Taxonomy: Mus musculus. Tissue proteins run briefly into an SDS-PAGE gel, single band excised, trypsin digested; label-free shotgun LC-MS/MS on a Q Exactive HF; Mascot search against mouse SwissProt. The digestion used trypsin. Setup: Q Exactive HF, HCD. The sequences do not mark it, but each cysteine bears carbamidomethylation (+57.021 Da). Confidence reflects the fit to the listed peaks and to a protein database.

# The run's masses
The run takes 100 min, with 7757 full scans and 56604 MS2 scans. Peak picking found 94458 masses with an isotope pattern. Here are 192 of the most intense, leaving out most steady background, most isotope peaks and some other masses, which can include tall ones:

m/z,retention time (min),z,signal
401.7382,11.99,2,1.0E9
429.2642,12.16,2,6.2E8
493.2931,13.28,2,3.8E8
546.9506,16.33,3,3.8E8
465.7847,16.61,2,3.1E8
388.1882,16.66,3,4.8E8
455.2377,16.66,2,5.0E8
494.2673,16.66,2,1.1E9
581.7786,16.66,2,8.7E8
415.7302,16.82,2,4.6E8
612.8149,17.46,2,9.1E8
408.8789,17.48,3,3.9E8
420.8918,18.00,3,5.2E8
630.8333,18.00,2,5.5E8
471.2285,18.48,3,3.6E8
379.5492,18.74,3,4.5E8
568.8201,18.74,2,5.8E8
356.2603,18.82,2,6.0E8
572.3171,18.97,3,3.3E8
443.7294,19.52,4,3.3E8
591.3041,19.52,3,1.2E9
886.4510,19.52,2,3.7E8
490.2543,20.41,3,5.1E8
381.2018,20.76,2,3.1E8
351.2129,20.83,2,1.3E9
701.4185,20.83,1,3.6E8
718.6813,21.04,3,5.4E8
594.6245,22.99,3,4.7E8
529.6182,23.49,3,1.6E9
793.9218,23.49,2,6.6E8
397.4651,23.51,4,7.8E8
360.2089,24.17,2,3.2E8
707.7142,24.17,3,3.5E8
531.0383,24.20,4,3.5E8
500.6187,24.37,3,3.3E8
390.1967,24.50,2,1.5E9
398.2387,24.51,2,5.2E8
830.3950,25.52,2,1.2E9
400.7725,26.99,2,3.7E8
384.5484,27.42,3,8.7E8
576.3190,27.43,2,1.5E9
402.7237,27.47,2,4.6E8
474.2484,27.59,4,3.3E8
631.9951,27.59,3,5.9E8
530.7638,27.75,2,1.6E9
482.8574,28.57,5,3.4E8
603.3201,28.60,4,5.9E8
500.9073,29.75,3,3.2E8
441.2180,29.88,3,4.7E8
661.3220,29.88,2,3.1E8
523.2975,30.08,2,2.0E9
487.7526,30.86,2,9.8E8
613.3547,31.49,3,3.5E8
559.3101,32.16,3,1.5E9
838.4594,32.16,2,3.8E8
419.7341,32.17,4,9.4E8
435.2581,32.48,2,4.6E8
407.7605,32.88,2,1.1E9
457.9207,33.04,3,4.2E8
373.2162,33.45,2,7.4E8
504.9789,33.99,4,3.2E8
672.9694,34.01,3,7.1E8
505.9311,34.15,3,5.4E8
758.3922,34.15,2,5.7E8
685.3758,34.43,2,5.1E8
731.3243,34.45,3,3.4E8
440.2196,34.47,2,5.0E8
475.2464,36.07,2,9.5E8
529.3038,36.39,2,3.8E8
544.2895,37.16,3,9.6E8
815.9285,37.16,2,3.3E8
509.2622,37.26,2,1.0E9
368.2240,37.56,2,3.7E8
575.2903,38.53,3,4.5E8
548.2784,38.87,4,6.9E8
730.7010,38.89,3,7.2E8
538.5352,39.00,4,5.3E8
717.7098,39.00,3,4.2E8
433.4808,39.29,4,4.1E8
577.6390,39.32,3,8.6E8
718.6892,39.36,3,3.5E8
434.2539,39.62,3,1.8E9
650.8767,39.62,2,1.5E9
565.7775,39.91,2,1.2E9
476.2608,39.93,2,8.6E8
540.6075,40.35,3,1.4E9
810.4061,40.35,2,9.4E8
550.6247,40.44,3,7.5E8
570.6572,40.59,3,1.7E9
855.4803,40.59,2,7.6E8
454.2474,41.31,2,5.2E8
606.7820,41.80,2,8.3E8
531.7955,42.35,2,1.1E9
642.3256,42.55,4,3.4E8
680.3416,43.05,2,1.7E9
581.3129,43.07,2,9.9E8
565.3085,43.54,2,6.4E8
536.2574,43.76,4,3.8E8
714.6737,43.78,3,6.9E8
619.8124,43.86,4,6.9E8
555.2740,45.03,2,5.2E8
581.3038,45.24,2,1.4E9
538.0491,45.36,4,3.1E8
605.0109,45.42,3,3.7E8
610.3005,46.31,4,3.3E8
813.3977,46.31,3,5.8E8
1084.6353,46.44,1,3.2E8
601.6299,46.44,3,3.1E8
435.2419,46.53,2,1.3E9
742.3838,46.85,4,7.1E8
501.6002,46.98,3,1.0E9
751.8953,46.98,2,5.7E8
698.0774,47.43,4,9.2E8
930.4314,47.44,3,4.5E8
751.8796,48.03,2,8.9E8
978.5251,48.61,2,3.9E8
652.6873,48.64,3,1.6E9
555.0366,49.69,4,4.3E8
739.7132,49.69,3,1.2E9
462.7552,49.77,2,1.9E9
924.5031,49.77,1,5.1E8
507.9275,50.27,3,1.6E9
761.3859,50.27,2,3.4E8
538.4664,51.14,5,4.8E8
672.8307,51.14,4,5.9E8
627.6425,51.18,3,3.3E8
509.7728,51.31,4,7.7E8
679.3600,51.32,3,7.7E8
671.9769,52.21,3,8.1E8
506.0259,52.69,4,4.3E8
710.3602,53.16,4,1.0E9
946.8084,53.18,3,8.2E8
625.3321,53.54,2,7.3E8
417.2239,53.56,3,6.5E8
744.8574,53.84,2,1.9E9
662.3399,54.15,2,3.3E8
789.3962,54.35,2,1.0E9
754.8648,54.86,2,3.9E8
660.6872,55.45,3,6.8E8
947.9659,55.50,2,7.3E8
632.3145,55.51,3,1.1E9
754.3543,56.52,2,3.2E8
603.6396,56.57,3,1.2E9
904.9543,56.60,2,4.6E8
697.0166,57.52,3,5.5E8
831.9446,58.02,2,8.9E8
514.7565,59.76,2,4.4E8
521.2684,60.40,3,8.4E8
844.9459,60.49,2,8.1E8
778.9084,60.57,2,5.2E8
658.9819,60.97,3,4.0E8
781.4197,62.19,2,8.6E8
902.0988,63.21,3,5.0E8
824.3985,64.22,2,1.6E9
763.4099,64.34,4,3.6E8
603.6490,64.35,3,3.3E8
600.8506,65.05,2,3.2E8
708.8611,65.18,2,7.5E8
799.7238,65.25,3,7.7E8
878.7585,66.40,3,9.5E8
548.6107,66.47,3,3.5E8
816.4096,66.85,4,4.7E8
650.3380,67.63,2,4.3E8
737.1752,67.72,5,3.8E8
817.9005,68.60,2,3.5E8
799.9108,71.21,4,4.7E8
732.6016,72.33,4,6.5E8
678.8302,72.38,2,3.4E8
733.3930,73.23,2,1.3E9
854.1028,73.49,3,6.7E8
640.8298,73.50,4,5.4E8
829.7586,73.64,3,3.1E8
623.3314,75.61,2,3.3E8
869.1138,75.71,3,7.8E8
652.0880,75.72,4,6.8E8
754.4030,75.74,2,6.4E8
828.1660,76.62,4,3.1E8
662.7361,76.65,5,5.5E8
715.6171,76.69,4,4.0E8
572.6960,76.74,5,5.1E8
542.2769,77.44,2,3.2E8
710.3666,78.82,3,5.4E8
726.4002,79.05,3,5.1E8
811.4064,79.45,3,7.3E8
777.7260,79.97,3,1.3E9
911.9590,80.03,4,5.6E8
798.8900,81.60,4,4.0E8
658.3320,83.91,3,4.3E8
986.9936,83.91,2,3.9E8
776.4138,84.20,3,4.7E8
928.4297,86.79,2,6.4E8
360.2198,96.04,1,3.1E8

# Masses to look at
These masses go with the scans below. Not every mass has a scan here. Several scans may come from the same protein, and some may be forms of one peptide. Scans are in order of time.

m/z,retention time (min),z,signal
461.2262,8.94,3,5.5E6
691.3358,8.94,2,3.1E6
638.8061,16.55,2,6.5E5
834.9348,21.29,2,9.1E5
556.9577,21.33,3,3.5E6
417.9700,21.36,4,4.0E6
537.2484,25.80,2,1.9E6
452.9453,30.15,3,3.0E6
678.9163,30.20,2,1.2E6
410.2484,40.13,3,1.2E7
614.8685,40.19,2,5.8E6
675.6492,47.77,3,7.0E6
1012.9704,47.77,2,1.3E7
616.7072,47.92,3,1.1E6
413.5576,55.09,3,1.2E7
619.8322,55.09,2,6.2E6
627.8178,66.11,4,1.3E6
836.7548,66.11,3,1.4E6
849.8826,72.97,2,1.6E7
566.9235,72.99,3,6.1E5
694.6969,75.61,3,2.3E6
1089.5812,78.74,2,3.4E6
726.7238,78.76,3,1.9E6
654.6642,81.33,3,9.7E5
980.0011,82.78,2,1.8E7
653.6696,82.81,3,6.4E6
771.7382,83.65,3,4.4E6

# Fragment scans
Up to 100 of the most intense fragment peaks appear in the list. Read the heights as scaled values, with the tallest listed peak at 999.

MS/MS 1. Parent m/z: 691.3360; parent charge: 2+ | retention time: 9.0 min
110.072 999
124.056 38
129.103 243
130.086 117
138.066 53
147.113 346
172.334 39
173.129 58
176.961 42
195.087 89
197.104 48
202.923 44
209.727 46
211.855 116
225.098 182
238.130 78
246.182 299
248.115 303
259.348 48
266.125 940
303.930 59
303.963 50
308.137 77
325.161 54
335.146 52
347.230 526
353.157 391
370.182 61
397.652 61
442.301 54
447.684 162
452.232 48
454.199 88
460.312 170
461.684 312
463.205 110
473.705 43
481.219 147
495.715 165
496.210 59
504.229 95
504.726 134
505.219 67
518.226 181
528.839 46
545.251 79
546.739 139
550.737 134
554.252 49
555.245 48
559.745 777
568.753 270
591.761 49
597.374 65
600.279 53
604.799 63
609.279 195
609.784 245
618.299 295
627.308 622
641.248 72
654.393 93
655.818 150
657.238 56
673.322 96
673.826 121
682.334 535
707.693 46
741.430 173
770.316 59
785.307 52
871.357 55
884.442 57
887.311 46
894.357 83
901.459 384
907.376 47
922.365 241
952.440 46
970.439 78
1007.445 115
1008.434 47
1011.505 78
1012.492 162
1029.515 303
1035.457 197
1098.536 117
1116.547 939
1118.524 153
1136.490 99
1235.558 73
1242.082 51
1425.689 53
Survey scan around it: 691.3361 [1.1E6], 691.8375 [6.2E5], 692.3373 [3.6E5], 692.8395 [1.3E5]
First choice: AGHSQCSGHLTVK 99%
Fragment matches:
110.072	imm H
266.125	b3
1116.547	y10
559.745	b11-H2O²⁺
627.308	y11²⁺
682.334	p-H2O²⁺
347.230	y3
353.157	b4
901.459	y8
147.113	y1
461.684	b9²⁺
1029.515	y9
248.115	b3-H2O
246.182	y2
618.299	y11-H2O²⁺
568.753	b11²⁺
609.784	b12-H2O²⁺ M+1
129.103	y1-H2O
922.365	b9
1035.457	b10
609.279	b12-H2O²⁺
225.098	internal-HS
518.226	b10²⁺
741.430	y7
460.312	y4
1012.492	y9-NH3
655.818	y12²⁺
481.219	b5
130.086	y1-NH3
1098.536	y10-H2O
1007.445	a10
463.205	b5-H2O
1136.490	b11
654.393	y6
195.087	internal-GH
238.130	a3
1011.505	y9-H2O
1235.558	b12
641.248	b6
597.374	y5
884.442	y8-NH3
325.161	a4
442.301	y4-H2O
335.146	b4-H2O
785.307	b8
197.104	internal-HS-CO

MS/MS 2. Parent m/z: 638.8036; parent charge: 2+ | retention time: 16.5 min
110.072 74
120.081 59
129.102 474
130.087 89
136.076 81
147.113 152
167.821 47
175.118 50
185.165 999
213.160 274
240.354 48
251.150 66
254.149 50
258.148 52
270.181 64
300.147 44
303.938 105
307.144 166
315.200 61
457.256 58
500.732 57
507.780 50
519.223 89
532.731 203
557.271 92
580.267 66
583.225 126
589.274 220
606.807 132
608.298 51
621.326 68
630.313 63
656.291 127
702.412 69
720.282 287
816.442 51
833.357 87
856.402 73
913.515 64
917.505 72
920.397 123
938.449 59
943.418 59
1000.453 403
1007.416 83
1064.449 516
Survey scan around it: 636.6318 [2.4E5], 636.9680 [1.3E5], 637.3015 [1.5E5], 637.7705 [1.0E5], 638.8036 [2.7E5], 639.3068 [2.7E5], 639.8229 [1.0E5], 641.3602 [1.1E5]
First choice: VLGSSIHM[+15.9949]ECK 99%
Fragment matches:
185.165	a2
1064.449	y9
129.102	y1-H2O
1000.453	y9-CH4SO
720.282	y5
213.160	b2
589.274	y10²⁺
532.731	y9²⁺
307.144	y2
147.113	y1
606.807	p-CH4SO²⁺
583.225	y4
920.397	y7
557.271	y10-CH4SO²⁺
130.087	y1-NH3
519.223	y4-CH4SO
833.357	y6
1007.416	y8
110.072	imm H
856.402	y7-CH4SO
251.150	internal-IH
580.267	y10-H2O²⁺
270.181	b3
500.732	y9-CH4SO²⁺
258.148	internal-LGS

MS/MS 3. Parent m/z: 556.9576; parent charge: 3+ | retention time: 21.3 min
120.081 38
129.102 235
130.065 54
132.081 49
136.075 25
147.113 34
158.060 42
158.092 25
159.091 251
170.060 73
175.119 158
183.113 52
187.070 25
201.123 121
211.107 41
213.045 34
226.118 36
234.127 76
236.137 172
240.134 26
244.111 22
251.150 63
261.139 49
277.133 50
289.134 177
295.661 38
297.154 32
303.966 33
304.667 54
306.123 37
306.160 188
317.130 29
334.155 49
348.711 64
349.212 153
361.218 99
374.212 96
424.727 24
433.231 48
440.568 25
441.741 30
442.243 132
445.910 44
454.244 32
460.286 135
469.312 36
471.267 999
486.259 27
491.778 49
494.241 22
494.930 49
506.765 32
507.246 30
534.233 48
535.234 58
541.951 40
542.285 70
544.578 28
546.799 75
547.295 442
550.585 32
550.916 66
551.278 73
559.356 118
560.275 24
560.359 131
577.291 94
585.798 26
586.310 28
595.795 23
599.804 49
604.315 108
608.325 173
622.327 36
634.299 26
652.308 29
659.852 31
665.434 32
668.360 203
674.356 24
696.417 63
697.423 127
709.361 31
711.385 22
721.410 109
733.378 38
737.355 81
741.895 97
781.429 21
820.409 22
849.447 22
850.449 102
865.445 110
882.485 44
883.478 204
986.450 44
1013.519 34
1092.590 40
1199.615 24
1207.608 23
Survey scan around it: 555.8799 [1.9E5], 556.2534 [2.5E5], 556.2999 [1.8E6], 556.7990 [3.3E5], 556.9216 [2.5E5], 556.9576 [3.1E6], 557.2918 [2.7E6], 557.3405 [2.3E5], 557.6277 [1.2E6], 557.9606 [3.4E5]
First choice: WFKDNKELHPGAAR 99%
Fragment matches:
471.267	y5
159.091	imm W
668.360	y12²⁺
306.160	a2
608.325	y6
236.137	y5²⁺
175.119	y1
721.410	y7
604.315	y11²⁺
850.449	y8
741.895	y13²⁺
374.212	y4
546.799	y10²⁺
551.278	p-NH3³⁺
251.150	internal-LH
304.667	y6²⁺
599.804	b9²⁺
494.930	y13³⁺
334.155	b2
445.910	y12³⁺
1092.590	y10
733.378	y13-NH3²⁺
120.081	imm F
226.118	internal-PGA
454.244	y5-NH3
297.154	internal-PGAA
659.852	y12-NH3²⁺
158.092	y1-NH3
595.795	y11-NH3²⁺
1207.608	y11
Likely interfering peptide: EVGEHVVSVR, 2+, precursor 555.80. Ions: y3 361.218, y4 460.286, y5 559.356, y6 696.417, y8 882.485

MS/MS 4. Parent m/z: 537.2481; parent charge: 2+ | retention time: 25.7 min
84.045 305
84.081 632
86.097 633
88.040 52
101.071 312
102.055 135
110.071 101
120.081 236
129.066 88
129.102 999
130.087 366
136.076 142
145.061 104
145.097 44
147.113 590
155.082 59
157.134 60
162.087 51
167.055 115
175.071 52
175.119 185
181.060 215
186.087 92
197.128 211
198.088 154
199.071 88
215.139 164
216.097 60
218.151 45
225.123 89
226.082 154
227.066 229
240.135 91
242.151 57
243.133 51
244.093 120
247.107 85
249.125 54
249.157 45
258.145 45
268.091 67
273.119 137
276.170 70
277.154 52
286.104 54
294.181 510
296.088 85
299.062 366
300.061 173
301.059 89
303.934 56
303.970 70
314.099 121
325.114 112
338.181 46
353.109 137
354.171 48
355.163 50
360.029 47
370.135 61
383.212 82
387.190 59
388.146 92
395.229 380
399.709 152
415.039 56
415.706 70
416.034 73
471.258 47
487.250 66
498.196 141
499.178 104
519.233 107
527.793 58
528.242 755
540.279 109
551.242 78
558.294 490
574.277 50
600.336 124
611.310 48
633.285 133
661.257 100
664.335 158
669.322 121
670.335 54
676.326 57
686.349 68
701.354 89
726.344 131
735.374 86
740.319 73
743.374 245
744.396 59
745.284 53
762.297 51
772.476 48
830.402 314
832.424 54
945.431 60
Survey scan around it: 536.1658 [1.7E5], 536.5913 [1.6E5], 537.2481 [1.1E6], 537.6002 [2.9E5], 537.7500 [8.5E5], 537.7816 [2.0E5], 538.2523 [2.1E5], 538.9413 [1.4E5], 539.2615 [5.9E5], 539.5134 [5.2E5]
First choice: QDSGQYTFK 99%
Fragment matches:
129.102	y1-H2O
528.242	p-H2O²⁺
84.081	imm K-NH3
147.113	y1
294.181	y2
558.294	y4
395.229	y3
130.087	y1-NH3
830.402	y7
101.071	a1
84.045	imm Q-NH3
743.374	y6
120.081	imm F
227.066	b2-NH3
226.082	b2-H2O
136.076	imm Y
498.196	b5-H2O
273.119	internal-SGQ
726.344	y6-NH3
669.322	y5-NH3
314.099	b3-NH3
244.093	b2
540.279	y4-H2O
145.061	internal-SG
499.178	b5-NH3
661.257	b6-H2O
388.146	b4
186.087	internal-GQ
276.170	y2-H2O
415.706	y7²⁺
686.349	y5
370.135	b4-H2O
216.097	a2
945.431	y8
249.125	internal-TF
88.040	imm D
277.154	y2-NH3
762.297	b7-H2O

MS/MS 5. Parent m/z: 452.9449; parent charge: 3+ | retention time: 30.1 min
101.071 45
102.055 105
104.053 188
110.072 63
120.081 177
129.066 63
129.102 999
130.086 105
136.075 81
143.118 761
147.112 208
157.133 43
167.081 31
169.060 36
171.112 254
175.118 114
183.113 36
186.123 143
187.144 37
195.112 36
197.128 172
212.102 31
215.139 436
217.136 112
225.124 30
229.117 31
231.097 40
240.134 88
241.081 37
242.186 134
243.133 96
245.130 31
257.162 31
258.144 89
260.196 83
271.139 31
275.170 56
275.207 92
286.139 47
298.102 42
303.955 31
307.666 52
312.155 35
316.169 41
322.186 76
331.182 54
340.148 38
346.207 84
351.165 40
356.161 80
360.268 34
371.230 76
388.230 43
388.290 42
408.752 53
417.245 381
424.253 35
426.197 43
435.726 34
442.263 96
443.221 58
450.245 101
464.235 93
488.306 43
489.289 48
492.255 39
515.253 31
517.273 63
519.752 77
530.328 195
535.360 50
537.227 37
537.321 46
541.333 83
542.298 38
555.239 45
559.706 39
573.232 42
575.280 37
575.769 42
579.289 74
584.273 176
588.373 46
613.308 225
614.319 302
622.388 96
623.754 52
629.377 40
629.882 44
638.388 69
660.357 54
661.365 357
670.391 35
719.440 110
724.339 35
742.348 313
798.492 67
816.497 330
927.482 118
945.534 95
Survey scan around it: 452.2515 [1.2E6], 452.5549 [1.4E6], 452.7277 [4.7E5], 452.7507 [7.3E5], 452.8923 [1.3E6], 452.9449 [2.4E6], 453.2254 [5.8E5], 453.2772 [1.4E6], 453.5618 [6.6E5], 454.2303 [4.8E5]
First choice: VALKEPPSFIKK 99%
Fragment matches:
129.102	y1-H2O
143.118	a2
816.497	y7
171.112	b2
147.112	y1
120.081	imm F
719.440	y6
102.055	imm E
130.086	y1-NH3
622.388	y5
442.263	internal-ALKE
945.534	y8
275.207	y2
541.333	b5
371.230	internal-LKE
638.388	b6
798.492	y7-H2O
408.752	y7²⁺
535.360	y4
537.321	y9²⁺
629.882	y11²⁺ M+1
388.290	y3
629.377	y11²⁺
542.298	internal-PPSFI
670.391	internal-PPSFIK

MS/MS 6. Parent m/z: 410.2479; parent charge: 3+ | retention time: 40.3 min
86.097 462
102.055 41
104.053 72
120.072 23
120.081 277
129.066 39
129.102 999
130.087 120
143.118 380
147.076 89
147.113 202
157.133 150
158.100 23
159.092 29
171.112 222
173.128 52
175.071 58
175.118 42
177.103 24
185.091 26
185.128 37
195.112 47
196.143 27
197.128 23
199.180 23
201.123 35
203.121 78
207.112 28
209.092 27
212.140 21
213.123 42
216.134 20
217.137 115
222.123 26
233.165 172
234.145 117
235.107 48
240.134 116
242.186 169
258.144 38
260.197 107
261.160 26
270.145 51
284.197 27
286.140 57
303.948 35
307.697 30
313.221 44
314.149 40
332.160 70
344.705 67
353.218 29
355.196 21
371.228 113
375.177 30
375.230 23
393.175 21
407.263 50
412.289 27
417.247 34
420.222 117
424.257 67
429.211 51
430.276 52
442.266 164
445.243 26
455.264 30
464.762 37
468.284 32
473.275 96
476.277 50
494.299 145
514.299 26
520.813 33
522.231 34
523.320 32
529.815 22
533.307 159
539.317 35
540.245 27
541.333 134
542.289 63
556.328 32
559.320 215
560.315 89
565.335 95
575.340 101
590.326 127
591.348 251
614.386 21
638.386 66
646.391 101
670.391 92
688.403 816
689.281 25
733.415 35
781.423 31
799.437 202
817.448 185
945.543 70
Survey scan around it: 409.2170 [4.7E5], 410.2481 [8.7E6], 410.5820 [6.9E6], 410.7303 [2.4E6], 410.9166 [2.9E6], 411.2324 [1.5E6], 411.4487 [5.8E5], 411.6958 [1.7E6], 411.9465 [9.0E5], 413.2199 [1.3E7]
Relative to scan 5, the neutral mass is about 128.09 Da lighter. Shared peaks include scan 5's b2, b5, b6 and y1. Shifted by that mass: scan 5's y3 to 260.197 (y2 here), y4 to 407.263 (y3 here), y5 to 494.299 (y4 here), y6 to 591.348 (y5 here), y7 to 688.403 (y6 here).
First choice: VALKEPPSFIK 99%
Fragment matches:
129.102	y1-H2O
688.403	y6
86.097	imm L/I
143.118	a2
120.081	imm F
591.348	y5
171.112	b2
799.437	y7-H2O
147.113	y1
817.448	y7
233.165	internal-FI-CO
242.186	y2-H2O
442.266	internal-ALKE
533.307	b10-NH3²⁺
157.133	internal-AL-CO
494.299	y4
541.333	b5
130.087	y1-NH3
240.134	internal-KE-H2O
371.228	internal-LKE
260.197	y2
473.275	y8²⁺
565.335	y10²⁺
670.391	y6-H2O
945.543	y8
332.160	internal-PSF
344.705	y6²⁺
638.386	b6
429.211	internal-PPSF
407.263	y3
235.107	internal-SF
195.112	internal-PP
313.221	internal-ALK
102.055	imm E
314.149	internal-PSF-H2O
258.144	internal-KE
464.762	y8-NH3²⁺
185.128	internal-AL
520.813	y9-H2O²⁺
556.328	y10-H2O²⁺
468.284	internal-LKEP
523.320	b5-H2O
353.218	internal-LKE-H2O
207.112	internal-SF-CO
284.197	b3
412.289	b4
445.243	internal-PSFI
185.091	internal-PS
261.160	internal-FI
529.815	y9²⁺
355.196	internal-KEP

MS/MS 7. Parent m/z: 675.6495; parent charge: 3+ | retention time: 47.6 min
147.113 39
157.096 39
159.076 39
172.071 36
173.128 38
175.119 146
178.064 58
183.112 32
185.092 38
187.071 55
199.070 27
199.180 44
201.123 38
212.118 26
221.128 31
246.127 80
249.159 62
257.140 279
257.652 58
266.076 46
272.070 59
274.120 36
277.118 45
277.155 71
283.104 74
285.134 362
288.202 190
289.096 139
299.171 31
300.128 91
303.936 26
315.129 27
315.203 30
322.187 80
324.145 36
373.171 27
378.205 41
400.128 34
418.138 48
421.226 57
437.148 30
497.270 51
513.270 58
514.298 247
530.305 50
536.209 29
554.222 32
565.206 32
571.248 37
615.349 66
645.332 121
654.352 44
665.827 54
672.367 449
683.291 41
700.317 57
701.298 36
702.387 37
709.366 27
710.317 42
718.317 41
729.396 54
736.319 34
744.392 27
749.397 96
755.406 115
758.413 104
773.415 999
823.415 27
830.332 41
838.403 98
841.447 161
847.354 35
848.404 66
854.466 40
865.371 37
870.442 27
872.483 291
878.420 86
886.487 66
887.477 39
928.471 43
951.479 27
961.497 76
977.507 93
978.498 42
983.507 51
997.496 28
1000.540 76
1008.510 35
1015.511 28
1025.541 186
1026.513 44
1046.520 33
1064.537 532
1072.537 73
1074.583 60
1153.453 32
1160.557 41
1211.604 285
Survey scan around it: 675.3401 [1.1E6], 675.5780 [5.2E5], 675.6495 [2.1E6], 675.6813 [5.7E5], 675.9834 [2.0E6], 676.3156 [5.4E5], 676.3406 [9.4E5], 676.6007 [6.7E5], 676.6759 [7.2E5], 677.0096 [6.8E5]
First choice: NGQSTTFECQVTGTPEIR 99%
Fragment matches:
773.415	y7
672.367	y6
872.483	y8
514.298	y4
288.202	y2
175.119	y1
755.406	y7-H2O
300.128	b3
1000.540	y9
283.104	b3-NH3
615.349	y5
257.652	y4²⁺
983.507	y9-NH3
497.270	y4-NH3
418.138	internal-ECQ
654.352	y6-H2O
378.205	y7-H2O²⁺
718.317	b7-H2O
1160.557	y10
854.466	y8-H2O
865.371	b8
571.248	b6-H2O
172.071	b2
847.354	b8-H2O
400.128	internal-ECQ-H2O
736.319	b7
565.206	internal-FECQ
1153.453	b10
299.171	y5-H2O²⁺
437.148	internal-FEC
Likely interfering peptide: KHADSVAELGEQIDNLQR, 3+, precursor 675.01. Ions: y4 530.305, y5 645.332, b7 709.366, y6 758.413, b8 838.403, b10 1008.510, y8 1015.511, y9 1072.537

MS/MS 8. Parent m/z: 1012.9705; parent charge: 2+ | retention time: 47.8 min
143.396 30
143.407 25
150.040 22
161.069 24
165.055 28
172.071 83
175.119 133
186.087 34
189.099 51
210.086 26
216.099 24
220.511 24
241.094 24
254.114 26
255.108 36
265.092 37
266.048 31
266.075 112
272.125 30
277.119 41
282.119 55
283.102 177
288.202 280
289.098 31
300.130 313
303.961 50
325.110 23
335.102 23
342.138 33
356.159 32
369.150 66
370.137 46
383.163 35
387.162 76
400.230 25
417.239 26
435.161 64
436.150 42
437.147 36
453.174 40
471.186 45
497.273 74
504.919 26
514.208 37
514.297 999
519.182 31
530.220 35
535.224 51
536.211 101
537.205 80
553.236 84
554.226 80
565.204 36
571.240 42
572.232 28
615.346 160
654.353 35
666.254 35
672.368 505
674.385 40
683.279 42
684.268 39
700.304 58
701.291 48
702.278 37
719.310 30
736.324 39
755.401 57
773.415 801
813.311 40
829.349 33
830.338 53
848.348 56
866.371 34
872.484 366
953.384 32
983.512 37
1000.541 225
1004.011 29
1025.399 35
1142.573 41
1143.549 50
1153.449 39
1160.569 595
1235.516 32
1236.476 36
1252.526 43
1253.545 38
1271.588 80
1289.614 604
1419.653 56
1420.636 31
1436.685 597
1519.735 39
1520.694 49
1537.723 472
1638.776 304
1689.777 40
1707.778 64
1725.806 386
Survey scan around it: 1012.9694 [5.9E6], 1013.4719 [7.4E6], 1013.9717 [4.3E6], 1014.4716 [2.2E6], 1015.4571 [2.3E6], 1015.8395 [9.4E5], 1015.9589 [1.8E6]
Same neutral mass as scan 7, in a different charge state and at about the same time. Shared peaks include scan 7's y2, y4, y5, y6, y7, y8, y9 and y10.
First choice: NGQSTTFECQVTGTPEIR 99%
Fragment matches:
514.297	y4
773.415	y7
1289.614	y11
1436.685	y12
1160.569	y10
672.368	y6
1537.723	y13
1725.806	y15
872.484	y8
300.130	b3
1638.776	y14
288.202	y2
1000.541	y9
283.102	b3-NH3
615.346	y5
175.119	y1
172.071	b2
387.162	b4
497.273	y4-NH3
369.150	b4-H2O
755.401	y7-H2O
1419.653	y12-NH3
848.348	b8-NH3
282.119	b3-H2O
1143.549	y10-NH3
1520.694	y13-NH3
370.137	b4-NH3
471.186	b5-NH3
1252.526	b11
571.240	b6-H2O
277.119	internal-FE
1142.573	y10-H2O
1153.449	b10
736.324	b7
983.512	y9-NH3
437.147	internal-FEC
565.204	internal-FECQ
654.353	y6-H2O
1025.399	b9
186.087	internal-GQ
289.098	internal-CQ
572.232	b6-NH3
417.239	y3
216.099	internal-QS

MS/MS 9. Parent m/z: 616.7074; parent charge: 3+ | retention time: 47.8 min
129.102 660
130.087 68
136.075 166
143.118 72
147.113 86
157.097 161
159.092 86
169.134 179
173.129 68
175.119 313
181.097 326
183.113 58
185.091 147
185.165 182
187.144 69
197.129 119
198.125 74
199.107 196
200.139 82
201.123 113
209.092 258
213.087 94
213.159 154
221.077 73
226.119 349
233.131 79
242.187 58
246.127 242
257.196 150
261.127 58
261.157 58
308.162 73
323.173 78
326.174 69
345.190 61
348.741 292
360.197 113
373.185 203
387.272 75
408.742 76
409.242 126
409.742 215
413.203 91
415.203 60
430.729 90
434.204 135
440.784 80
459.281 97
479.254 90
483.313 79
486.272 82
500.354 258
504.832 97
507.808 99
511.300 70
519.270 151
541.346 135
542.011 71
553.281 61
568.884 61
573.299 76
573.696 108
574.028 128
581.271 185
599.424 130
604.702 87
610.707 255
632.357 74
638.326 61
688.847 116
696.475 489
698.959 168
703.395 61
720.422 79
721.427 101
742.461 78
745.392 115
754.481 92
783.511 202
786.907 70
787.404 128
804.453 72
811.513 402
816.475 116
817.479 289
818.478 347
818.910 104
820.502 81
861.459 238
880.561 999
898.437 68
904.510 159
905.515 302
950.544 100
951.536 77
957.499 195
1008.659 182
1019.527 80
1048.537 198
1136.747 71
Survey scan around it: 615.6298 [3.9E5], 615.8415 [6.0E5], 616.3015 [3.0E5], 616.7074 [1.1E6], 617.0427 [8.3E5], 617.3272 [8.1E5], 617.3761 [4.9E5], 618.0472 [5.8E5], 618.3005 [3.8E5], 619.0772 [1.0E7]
First choice: EPPQFIKKPSPVLVLR 99%
Fragment matches:
880.561	y8
696.475	y6
811.513	y14²⁺
175.119	y1
348.741	y6²⁺
209.092	b2-H2O
500.354	y4
610.707	p-H2O³⁺
373.185	internal-PQF
783.511	y7
199.107	a2
581.271	b5-H2O
1008.659	y9
698.959	y12²⁺
541.346	y14³⁺
434.204	b4-H2O
599.424	y5
574.028	y15³⁺ M+1
573.696	y15³⁺
950.544	b8-H2O
504.832	y9²⁺
754.481	y13-NH3²⁺
486.272	internal-PQFI
440.784	y8²⁺
742.461	internal-PQFIKK
323.173	internal-PPQ
951.536	b8-NH3
387.272	y3
1136.747	y10
568.884	y10²⁺

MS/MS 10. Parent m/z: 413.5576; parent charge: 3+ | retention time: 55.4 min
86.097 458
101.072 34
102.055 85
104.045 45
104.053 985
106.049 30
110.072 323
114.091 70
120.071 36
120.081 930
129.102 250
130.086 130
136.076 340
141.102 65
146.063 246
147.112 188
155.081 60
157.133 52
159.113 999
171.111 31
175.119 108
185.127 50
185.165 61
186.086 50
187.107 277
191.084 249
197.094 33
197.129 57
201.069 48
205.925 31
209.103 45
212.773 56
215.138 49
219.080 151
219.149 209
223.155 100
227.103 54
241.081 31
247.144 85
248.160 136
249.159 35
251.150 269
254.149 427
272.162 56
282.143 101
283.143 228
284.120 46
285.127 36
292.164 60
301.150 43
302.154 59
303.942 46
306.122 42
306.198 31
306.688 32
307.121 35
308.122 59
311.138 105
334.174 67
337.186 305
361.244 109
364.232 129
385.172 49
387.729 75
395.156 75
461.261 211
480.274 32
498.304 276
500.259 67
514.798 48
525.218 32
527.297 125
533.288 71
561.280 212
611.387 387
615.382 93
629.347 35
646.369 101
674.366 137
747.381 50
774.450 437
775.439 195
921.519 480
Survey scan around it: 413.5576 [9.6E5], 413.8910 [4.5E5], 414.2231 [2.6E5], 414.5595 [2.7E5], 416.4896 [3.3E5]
First choice: MSVFYLHITK 99%
Fragment matches:
159.113	internal-SV-CO
104.053	imm M
120.081	imm F
921.519	y7
86.097	imm L/I
774.450	y6
611.387	y5
136.076	imm Y
110.072	imm H
187.107	internal-SV
498.304	y4
251.150	internal-LH
129.102	y1-H2O
191.084	a2
283.143	internal-FY-CO
561.280	internal-FYLH
461.261	y7²⁺
219.149	internal-VF-CO
147.112	y1
219.080	b2
248.160	y2
130.086	y1-NH3
364.232	internal-LHI
527.297	internal-YLHI
361.244	y3
311.138	internal-FY
223.155	internal-LH-CO
247.144	internal-VF
387.729	y6²⁺
334.174	internal-SVF
197.129	internal-IT-H2O
215.138	internal-IT
201.069	b2-H2O
306.198	y5²⁺

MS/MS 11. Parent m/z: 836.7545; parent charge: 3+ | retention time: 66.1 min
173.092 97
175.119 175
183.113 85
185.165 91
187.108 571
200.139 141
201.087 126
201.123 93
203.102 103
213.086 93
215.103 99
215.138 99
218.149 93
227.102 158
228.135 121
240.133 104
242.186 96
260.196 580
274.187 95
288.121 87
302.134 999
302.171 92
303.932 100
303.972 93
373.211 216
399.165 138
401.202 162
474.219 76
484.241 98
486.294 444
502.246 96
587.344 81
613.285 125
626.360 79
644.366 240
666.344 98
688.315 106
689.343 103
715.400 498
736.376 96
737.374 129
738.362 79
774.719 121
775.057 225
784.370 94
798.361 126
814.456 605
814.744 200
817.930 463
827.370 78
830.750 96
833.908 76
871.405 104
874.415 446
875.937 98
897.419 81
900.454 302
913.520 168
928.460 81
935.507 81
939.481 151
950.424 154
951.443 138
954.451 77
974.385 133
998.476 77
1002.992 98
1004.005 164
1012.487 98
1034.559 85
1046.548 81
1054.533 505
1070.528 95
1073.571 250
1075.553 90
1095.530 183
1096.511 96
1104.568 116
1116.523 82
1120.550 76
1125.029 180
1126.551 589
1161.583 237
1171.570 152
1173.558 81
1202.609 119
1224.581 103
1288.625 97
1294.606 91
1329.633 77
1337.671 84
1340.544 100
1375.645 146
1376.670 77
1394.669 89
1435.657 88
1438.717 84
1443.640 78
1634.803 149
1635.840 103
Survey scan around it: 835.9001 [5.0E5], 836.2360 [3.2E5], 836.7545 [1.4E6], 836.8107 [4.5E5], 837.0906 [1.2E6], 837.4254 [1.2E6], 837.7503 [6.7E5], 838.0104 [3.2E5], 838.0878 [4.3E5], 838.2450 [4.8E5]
First choice: SVDVTEKDPVTLECVVAGTPELK and a sodium ion in place of a proton (+21.982 Da), position not fixed by the fragments 90%
Fragment matches:
302.134	b3
814.456	y8
260.196	y2
187.108	b2
1054.533	y19²⁺
715.400	y7
817.930	y15²⁺
874.415	b8
486.294	y4
1073.571	y10
644.366	y6
1161.583	y21²⁺
775.057	y21³⁺ M+1
1125.029	b21²⁺
913.520	y9
1004.005	y18²⁺
401.202	b4
227.102	internal-PE
1171.570	b11
939.481	y17²⁺
798.361	b14²⁺
613.285	b6-H2O
774.719	y21³⁺
228.135	internal-VAG
1202.609	y22-NH3²⁺
1224.581	y11
215.103	internal-VD
215.138	internal-TL
484.241	b5-H2O
1002.992	b19-H2O²⁺
830.750	p-H2O³⁺
502.246	b5
736.376	y20³⁺
242.186	y2-H2O
1070.528	b10
201.123	internal-VT
213.086	internal-DP
183.113	internal-VT-H2O
1438.717	y13
1337.671	y12
1116.523	b21-NH3²⁺
587.344	y5
897.419	b16²⁺
626.360	y6-H2O
954.451	b9-NH3
474.219	internal-TEKD

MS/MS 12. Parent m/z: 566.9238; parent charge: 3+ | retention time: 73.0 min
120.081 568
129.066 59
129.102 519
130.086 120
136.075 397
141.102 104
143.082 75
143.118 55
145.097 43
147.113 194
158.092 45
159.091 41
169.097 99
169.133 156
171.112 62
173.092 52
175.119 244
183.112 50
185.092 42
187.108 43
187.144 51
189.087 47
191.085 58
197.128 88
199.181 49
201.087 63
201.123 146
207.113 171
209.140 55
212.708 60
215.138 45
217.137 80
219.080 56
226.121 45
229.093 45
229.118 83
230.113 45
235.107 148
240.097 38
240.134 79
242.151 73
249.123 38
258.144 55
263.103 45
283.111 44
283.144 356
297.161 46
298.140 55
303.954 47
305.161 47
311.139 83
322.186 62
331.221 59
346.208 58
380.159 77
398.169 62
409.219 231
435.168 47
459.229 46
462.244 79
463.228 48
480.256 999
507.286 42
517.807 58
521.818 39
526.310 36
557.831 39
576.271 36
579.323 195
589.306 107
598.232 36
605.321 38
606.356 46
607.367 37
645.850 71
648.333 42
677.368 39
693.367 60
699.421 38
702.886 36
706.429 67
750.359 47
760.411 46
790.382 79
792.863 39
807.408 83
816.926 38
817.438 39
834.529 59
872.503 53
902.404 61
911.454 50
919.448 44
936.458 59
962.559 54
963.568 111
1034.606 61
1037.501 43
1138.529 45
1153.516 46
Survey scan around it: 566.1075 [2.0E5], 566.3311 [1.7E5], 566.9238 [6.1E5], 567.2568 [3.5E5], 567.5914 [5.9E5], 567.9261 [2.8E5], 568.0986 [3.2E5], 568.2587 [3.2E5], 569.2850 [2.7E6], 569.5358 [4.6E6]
First choice: YFSMSFENNVASFR 99%
Fragment matches:
480.256	y4
120.081	imm F
136.075	imm Y
283.144	a2
175.119	y1
409.219	y3
579.323	y5
207.113	internal-FS-CO
235.107	internal-FS
311.139	b2
807.408	y7
462.244	y4-H2O
240.134	internal-VAS-H2O
790.382	y7-NH3
380.159	b3-H2O
398.169	b3
322.186	y2
171.112	internal-VA
693.367	y6
936.458	y8
191.085	internal-SM-CO
219.080	internal-SM
258.144	internal-VAS
143.118	internal-VA-CO
463.228	y4-NH3
305.161	y2-NH3
1153.516	y10-NH3
229.093	internal-NN
158.092	y1-NH3
598.232	b5-H2O

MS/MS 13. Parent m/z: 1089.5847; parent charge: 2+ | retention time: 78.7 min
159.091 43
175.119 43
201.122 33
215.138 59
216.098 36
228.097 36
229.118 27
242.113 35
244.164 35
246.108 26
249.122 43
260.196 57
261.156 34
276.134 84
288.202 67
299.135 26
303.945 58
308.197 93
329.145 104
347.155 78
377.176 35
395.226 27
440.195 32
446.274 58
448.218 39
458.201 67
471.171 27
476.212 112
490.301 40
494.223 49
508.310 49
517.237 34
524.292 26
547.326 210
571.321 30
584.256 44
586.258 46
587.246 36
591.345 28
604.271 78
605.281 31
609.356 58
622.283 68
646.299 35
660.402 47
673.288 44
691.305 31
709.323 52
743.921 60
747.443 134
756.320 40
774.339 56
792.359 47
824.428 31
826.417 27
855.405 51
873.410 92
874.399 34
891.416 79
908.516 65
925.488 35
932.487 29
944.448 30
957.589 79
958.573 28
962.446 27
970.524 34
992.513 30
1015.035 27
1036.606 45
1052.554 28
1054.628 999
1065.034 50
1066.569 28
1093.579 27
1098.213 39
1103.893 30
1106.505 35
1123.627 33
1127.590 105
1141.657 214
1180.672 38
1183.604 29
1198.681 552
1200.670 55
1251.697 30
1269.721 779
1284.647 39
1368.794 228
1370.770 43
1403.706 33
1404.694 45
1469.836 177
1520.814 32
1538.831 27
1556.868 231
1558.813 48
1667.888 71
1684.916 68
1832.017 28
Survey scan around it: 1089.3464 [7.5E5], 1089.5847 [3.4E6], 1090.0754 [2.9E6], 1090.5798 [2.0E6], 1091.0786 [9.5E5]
First choice: SSATFQSTVAGSPPISITWLK 90%
Fragment matches:
1054.628	y9
1269.721	y12
1198.681	y11
1556.868	y15
1368.794	y13
1141.657	y10
547.326	y4
1469.836	y14
747.443	y6
476.212	b5-H2O
329.145	b4-H2O
308.197	internal-PPI
276.134	internal-FQ
891.416	b9-H2O
957.589	y8
604.271	b6-H2O
347.155	b4
1667.888	y16-NH3
1684.916	y16
622.283	b6
215.138	internal-IT
446.274	y3
609.356	internal-PPISIT
260.196	y2
709.323	b7
508.310	internal-PPISI
494.223	b5
660.402	y5
792.359	b8-H2O
1036.606	y9-H2O
159.091	imm W
249.122	internal-TF
448.218	internal-ATFQ
1180.672	y11-H2O
228.097	b3-H2O
216.098	internal-QS
1106.505	b12-H2O
242.113	internal-GSP
201.122	internal-TV
691.305	b7-H2O
1251.697	y12-H2O
1832.017	y17
962.446	b10-H2O
395.226	internal-SPPI
1538.831	y15-H2O
246.108	b3

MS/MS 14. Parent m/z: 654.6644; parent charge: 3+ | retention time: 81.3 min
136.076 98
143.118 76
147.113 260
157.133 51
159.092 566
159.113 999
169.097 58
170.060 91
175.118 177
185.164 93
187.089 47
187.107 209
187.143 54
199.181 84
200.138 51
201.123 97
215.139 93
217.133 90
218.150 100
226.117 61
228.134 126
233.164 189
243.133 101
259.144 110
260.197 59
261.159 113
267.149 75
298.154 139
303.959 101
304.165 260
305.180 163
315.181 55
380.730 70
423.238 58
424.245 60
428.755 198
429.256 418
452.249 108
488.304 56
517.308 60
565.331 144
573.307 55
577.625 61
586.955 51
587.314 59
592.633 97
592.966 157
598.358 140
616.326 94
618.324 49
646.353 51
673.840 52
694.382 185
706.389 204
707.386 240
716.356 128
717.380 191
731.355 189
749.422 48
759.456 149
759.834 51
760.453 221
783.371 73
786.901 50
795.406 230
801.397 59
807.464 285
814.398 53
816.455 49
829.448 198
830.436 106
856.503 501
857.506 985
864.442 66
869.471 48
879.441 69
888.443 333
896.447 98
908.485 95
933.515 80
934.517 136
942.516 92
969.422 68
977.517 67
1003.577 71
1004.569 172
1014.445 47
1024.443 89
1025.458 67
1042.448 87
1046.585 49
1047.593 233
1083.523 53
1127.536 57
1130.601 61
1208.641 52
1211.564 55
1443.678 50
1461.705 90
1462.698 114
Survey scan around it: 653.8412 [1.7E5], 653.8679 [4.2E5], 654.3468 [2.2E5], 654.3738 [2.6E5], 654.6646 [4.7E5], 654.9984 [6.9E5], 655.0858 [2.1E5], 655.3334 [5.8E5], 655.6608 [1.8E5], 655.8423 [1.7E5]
First choice: SVWKDDTSTILELFSAK and a sodium ion in place of a proton (+21.982 Da), position not fixed by the fragments 90%
Fragment matches:
159.113	a2
159.092	imm W
888.443	y15²⁺
147.113	y1
795.406	y14²⁺
187.107	b2
829.448	y7
731.355	y13²⁺
305.180	y3
592.966	y15³⁺ M+1
565.331	y5
716.356	y6
1462.698	y13 M+1
452.249	y4
218.150	y2
592.633	y15³⁺
201.123	y2-NH3
616.326	y11²⁺
942.516	y8
1461.705	y13
879.441	y15-H2O²⁺
1130.601	y10
169.097	b2-H2O
673.840	y12²⁺
200.138	y2-H2O
1443.678	y13-H2O

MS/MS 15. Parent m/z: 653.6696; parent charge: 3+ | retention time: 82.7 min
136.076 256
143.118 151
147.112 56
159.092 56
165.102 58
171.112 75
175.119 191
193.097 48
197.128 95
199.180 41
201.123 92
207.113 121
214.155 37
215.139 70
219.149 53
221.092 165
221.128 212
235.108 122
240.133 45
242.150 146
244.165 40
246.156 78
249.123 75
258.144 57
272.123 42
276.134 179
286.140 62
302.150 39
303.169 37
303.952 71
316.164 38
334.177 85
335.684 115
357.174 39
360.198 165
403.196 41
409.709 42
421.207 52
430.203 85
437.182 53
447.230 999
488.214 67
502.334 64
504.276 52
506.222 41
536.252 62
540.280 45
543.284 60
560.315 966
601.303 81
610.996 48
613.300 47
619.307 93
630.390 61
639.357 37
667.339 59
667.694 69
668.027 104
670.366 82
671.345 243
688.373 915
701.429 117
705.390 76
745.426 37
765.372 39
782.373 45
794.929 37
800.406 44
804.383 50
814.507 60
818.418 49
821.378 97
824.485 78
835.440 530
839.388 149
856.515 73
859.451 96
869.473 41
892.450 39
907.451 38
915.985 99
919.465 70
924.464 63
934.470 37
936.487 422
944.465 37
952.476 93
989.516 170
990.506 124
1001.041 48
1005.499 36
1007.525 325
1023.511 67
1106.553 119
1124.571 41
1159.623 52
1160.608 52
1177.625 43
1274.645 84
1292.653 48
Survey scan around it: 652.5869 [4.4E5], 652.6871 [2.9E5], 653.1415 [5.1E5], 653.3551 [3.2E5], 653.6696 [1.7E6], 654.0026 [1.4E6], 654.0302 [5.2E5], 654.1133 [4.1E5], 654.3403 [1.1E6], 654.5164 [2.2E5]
First choice: YGISFVDGLATFQISNAR 99%
Fragment matches:
447.230	y4
560.315	y5
688.373	y6
835.440	y7
936.487	y8
1007.525	y9
136.076	imm Y
671.345	y6-NH3
221.128	internal-TF-CO
175.119	y1
276.134	internal-FQ
989.516	y9-H2O
221.092	b2
360.198	y3
143.118	internal-GI-CO
839.388	b8
242.150	internal-QI
990.506	y9-NH3
235.108	internal-SF
207.113	internal-SF-CO
1106.553	b11-H2O
335.684	y6-H2O²⁺
821.378	b8-H2O
952.476	b9
201.123	internal-IS
334.177	b3
430.203	y4-NH3
1274.645	y12-H2O
670.366	y6-H2O
246.156	y2
249.123	internal-TF
171.112	internal-GI
919.465	y8-NH3
1023.511	b10
286.140	internal-DGL
543.284	y5-NH3
667.339	b6
258.144	internal-GIS
1160.608	y11-NH3
421.207	b4
1159.623	y11-H2O
818.418	y7-NH3
1292.653	y12
193.097	a2
240.133	internal-GIS-H2O
782.373	b7
1177.625	y11
272.123	internal-VDG
409.709	y7-NH3²⁺
403.196	b4-H2O
357.174	internal-DGLA
316.164	b3-H2O
934.470	b9-H2O
214.155	internal-QI-CO
1005.499	b10-H2O

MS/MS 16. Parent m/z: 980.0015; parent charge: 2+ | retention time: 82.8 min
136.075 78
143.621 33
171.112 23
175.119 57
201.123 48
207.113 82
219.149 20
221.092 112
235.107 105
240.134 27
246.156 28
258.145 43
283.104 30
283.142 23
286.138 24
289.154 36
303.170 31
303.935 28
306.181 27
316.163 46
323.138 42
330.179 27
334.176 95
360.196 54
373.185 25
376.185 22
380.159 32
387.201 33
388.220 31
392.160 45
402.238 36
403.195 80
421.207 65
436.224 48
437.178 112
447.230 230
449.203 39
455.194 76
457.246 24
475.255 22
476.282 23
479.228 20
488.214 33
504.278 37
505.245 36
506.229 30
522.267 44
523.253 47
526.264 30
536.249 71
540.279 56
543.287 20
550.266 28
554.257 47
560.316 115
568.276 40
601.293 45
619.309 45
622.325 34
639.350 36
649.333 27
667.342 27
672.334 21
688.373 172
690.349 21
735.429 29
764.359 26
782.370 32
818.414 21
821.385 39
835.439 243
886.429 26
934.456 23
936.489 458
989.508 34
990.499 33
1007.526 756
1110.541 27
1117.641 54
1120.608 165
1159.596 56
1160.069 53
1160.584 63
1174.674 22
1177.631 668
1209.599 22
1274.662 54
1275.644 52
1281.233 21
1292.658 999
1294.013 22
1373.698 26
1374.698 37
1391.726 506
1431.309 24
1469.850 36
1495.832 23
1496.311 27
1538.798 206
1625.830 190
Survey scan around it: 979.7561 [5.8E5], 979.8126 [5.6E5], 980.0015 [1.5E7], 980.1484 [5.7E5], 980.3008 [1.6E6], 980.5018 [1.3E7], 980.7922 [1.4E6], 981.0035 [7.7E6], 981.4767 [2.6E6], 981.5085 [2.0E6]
The same neutral mass as scan 15, at another charge and at about the same time. Shared peaks include scan 15's y4, y5, y6, y7, y8, y9, y11 and y12.
First choice: YGISFVDGLATFQISNAR 99%
Fragment matches:
1292.658	y12
1007.526	y9
1177.631	y11
1391.726	y13
936.489	y8
835.439	y7
447.230	y4
1538.798	y14
1625.830	y15
688.373	y6
1120.608	y10
560.316	y5
221.092	b2
235.107	internal-SF
334.176	b3
207.113	internal-SF-CO
403.195	b4-H2O
136.075	imm Y
421.207	b4
175.119	y1
540.279	a5
360.196	y3
201.123	internal-IS
316.163	b3-H2O
258.145	internal-GIS
568.276	b5
449.203	internal-SFVD
821.385	b8-H2O
1374.698	y13-NH3
639.350	a6
989.508	y9-H2O
990.499	y9-NH3
782.370	b7
246.156	y2
550.266	b5-H2O
306.181	a3
240.134	internal-GIS-H2O
649.333	b6-H2O
667.342	b6
764.359	b7-H2O
286.138	internal-DGL
171.112	internal-GI
818.414	y7-NH3
543.287	y5-NH3

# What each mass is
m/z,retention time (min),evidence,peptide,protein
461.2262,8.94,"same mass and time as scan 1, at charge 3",AGHSQCSGHLTVK,Ttn
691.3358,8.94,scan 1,AGHSQCSGHLTVK,Ttn
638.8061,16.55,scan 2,VLGSSIHM[+15.9949]ECK,Ttn
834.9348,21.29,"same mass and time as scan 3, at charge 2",WFKDNKELHPGAAR,Ttn
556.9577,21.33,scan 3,WFKDNKELHPGAAR,Ttn
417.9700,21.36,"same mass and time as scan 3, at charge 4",WFKDNKELHPGAAR,Ttn
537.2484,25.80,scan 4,QDSGQYTFK,Ttn
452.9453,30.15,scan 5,VALKEPPSFIKK,Ttn
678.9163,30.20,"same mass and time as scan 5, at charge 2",VALKEPPSFIKK,Ttn
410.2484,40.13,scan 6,VALKEPPSFIK,Ttn
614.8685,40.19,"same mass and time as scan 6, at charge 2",VALKEPPSFIK,Ttn
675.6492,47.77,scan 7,NGQSTTFECQVTGTPEIR,Ttn
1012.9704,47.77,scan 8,NGQSTTFECQVTGTPEIR,Ttn
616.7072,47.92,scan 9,EPPQFIKKPSPVLVLR,Ttn
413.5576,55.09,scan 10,MSVFYLHITK,Ttn
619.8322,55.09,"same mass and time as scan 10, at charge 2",MSVFYLHITK,Ttn
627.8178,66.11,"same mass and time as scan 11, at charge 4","SVDVTEKDPVTLECVVAGTPELK and a sodium ion in place of a proton (+21.982 Da), position not fixed by the fragments",Ttn
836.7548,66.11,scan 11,"SVDVTEKDPVTLECVVAGTPELK and a sodium ion in place of a proton (+21.982 Da), position not fixed by the fragments",Ttn
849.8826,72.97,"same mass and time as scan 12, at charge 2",YFSMSFENNVASFR,Ttn
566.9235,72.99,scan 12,YFSMSFENNVASFR,Ttn
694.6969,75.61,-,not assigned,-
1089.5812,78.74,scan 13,SSATFQSTVAGSPPISITWLK,Ttn
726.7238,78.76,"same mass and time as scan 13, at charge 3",SSATFQSTVAGSPPISITWLK,Ttn
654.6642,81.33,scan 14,"SVWKDDTSTILELFSAK plus a sodium ion in place of a proton (+21.982 Da), site not determined",Ttn
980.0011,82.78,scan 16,YGISFVDGLATFQISNAR,Ttn
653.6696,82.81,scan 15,YGISFVDGLATFQISNAR,Ttn
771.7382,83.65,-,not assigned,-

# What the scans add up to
- Scans 1, 2, 3, 4, 5, 6, 7, 8, 9, 10, 11, 12, 13, 14, 15 and 16: 14 peptides of Titin (Ttn, A2ASS6). These scans cover residues 5641-5653, 5689-5719, 5747-5780, 5796-5813, 5895-5904, 5930-5941, 5951-5971, 6037-6059, 6074-6087, 6094-6102 and 6137-6147 of its 35213 residues.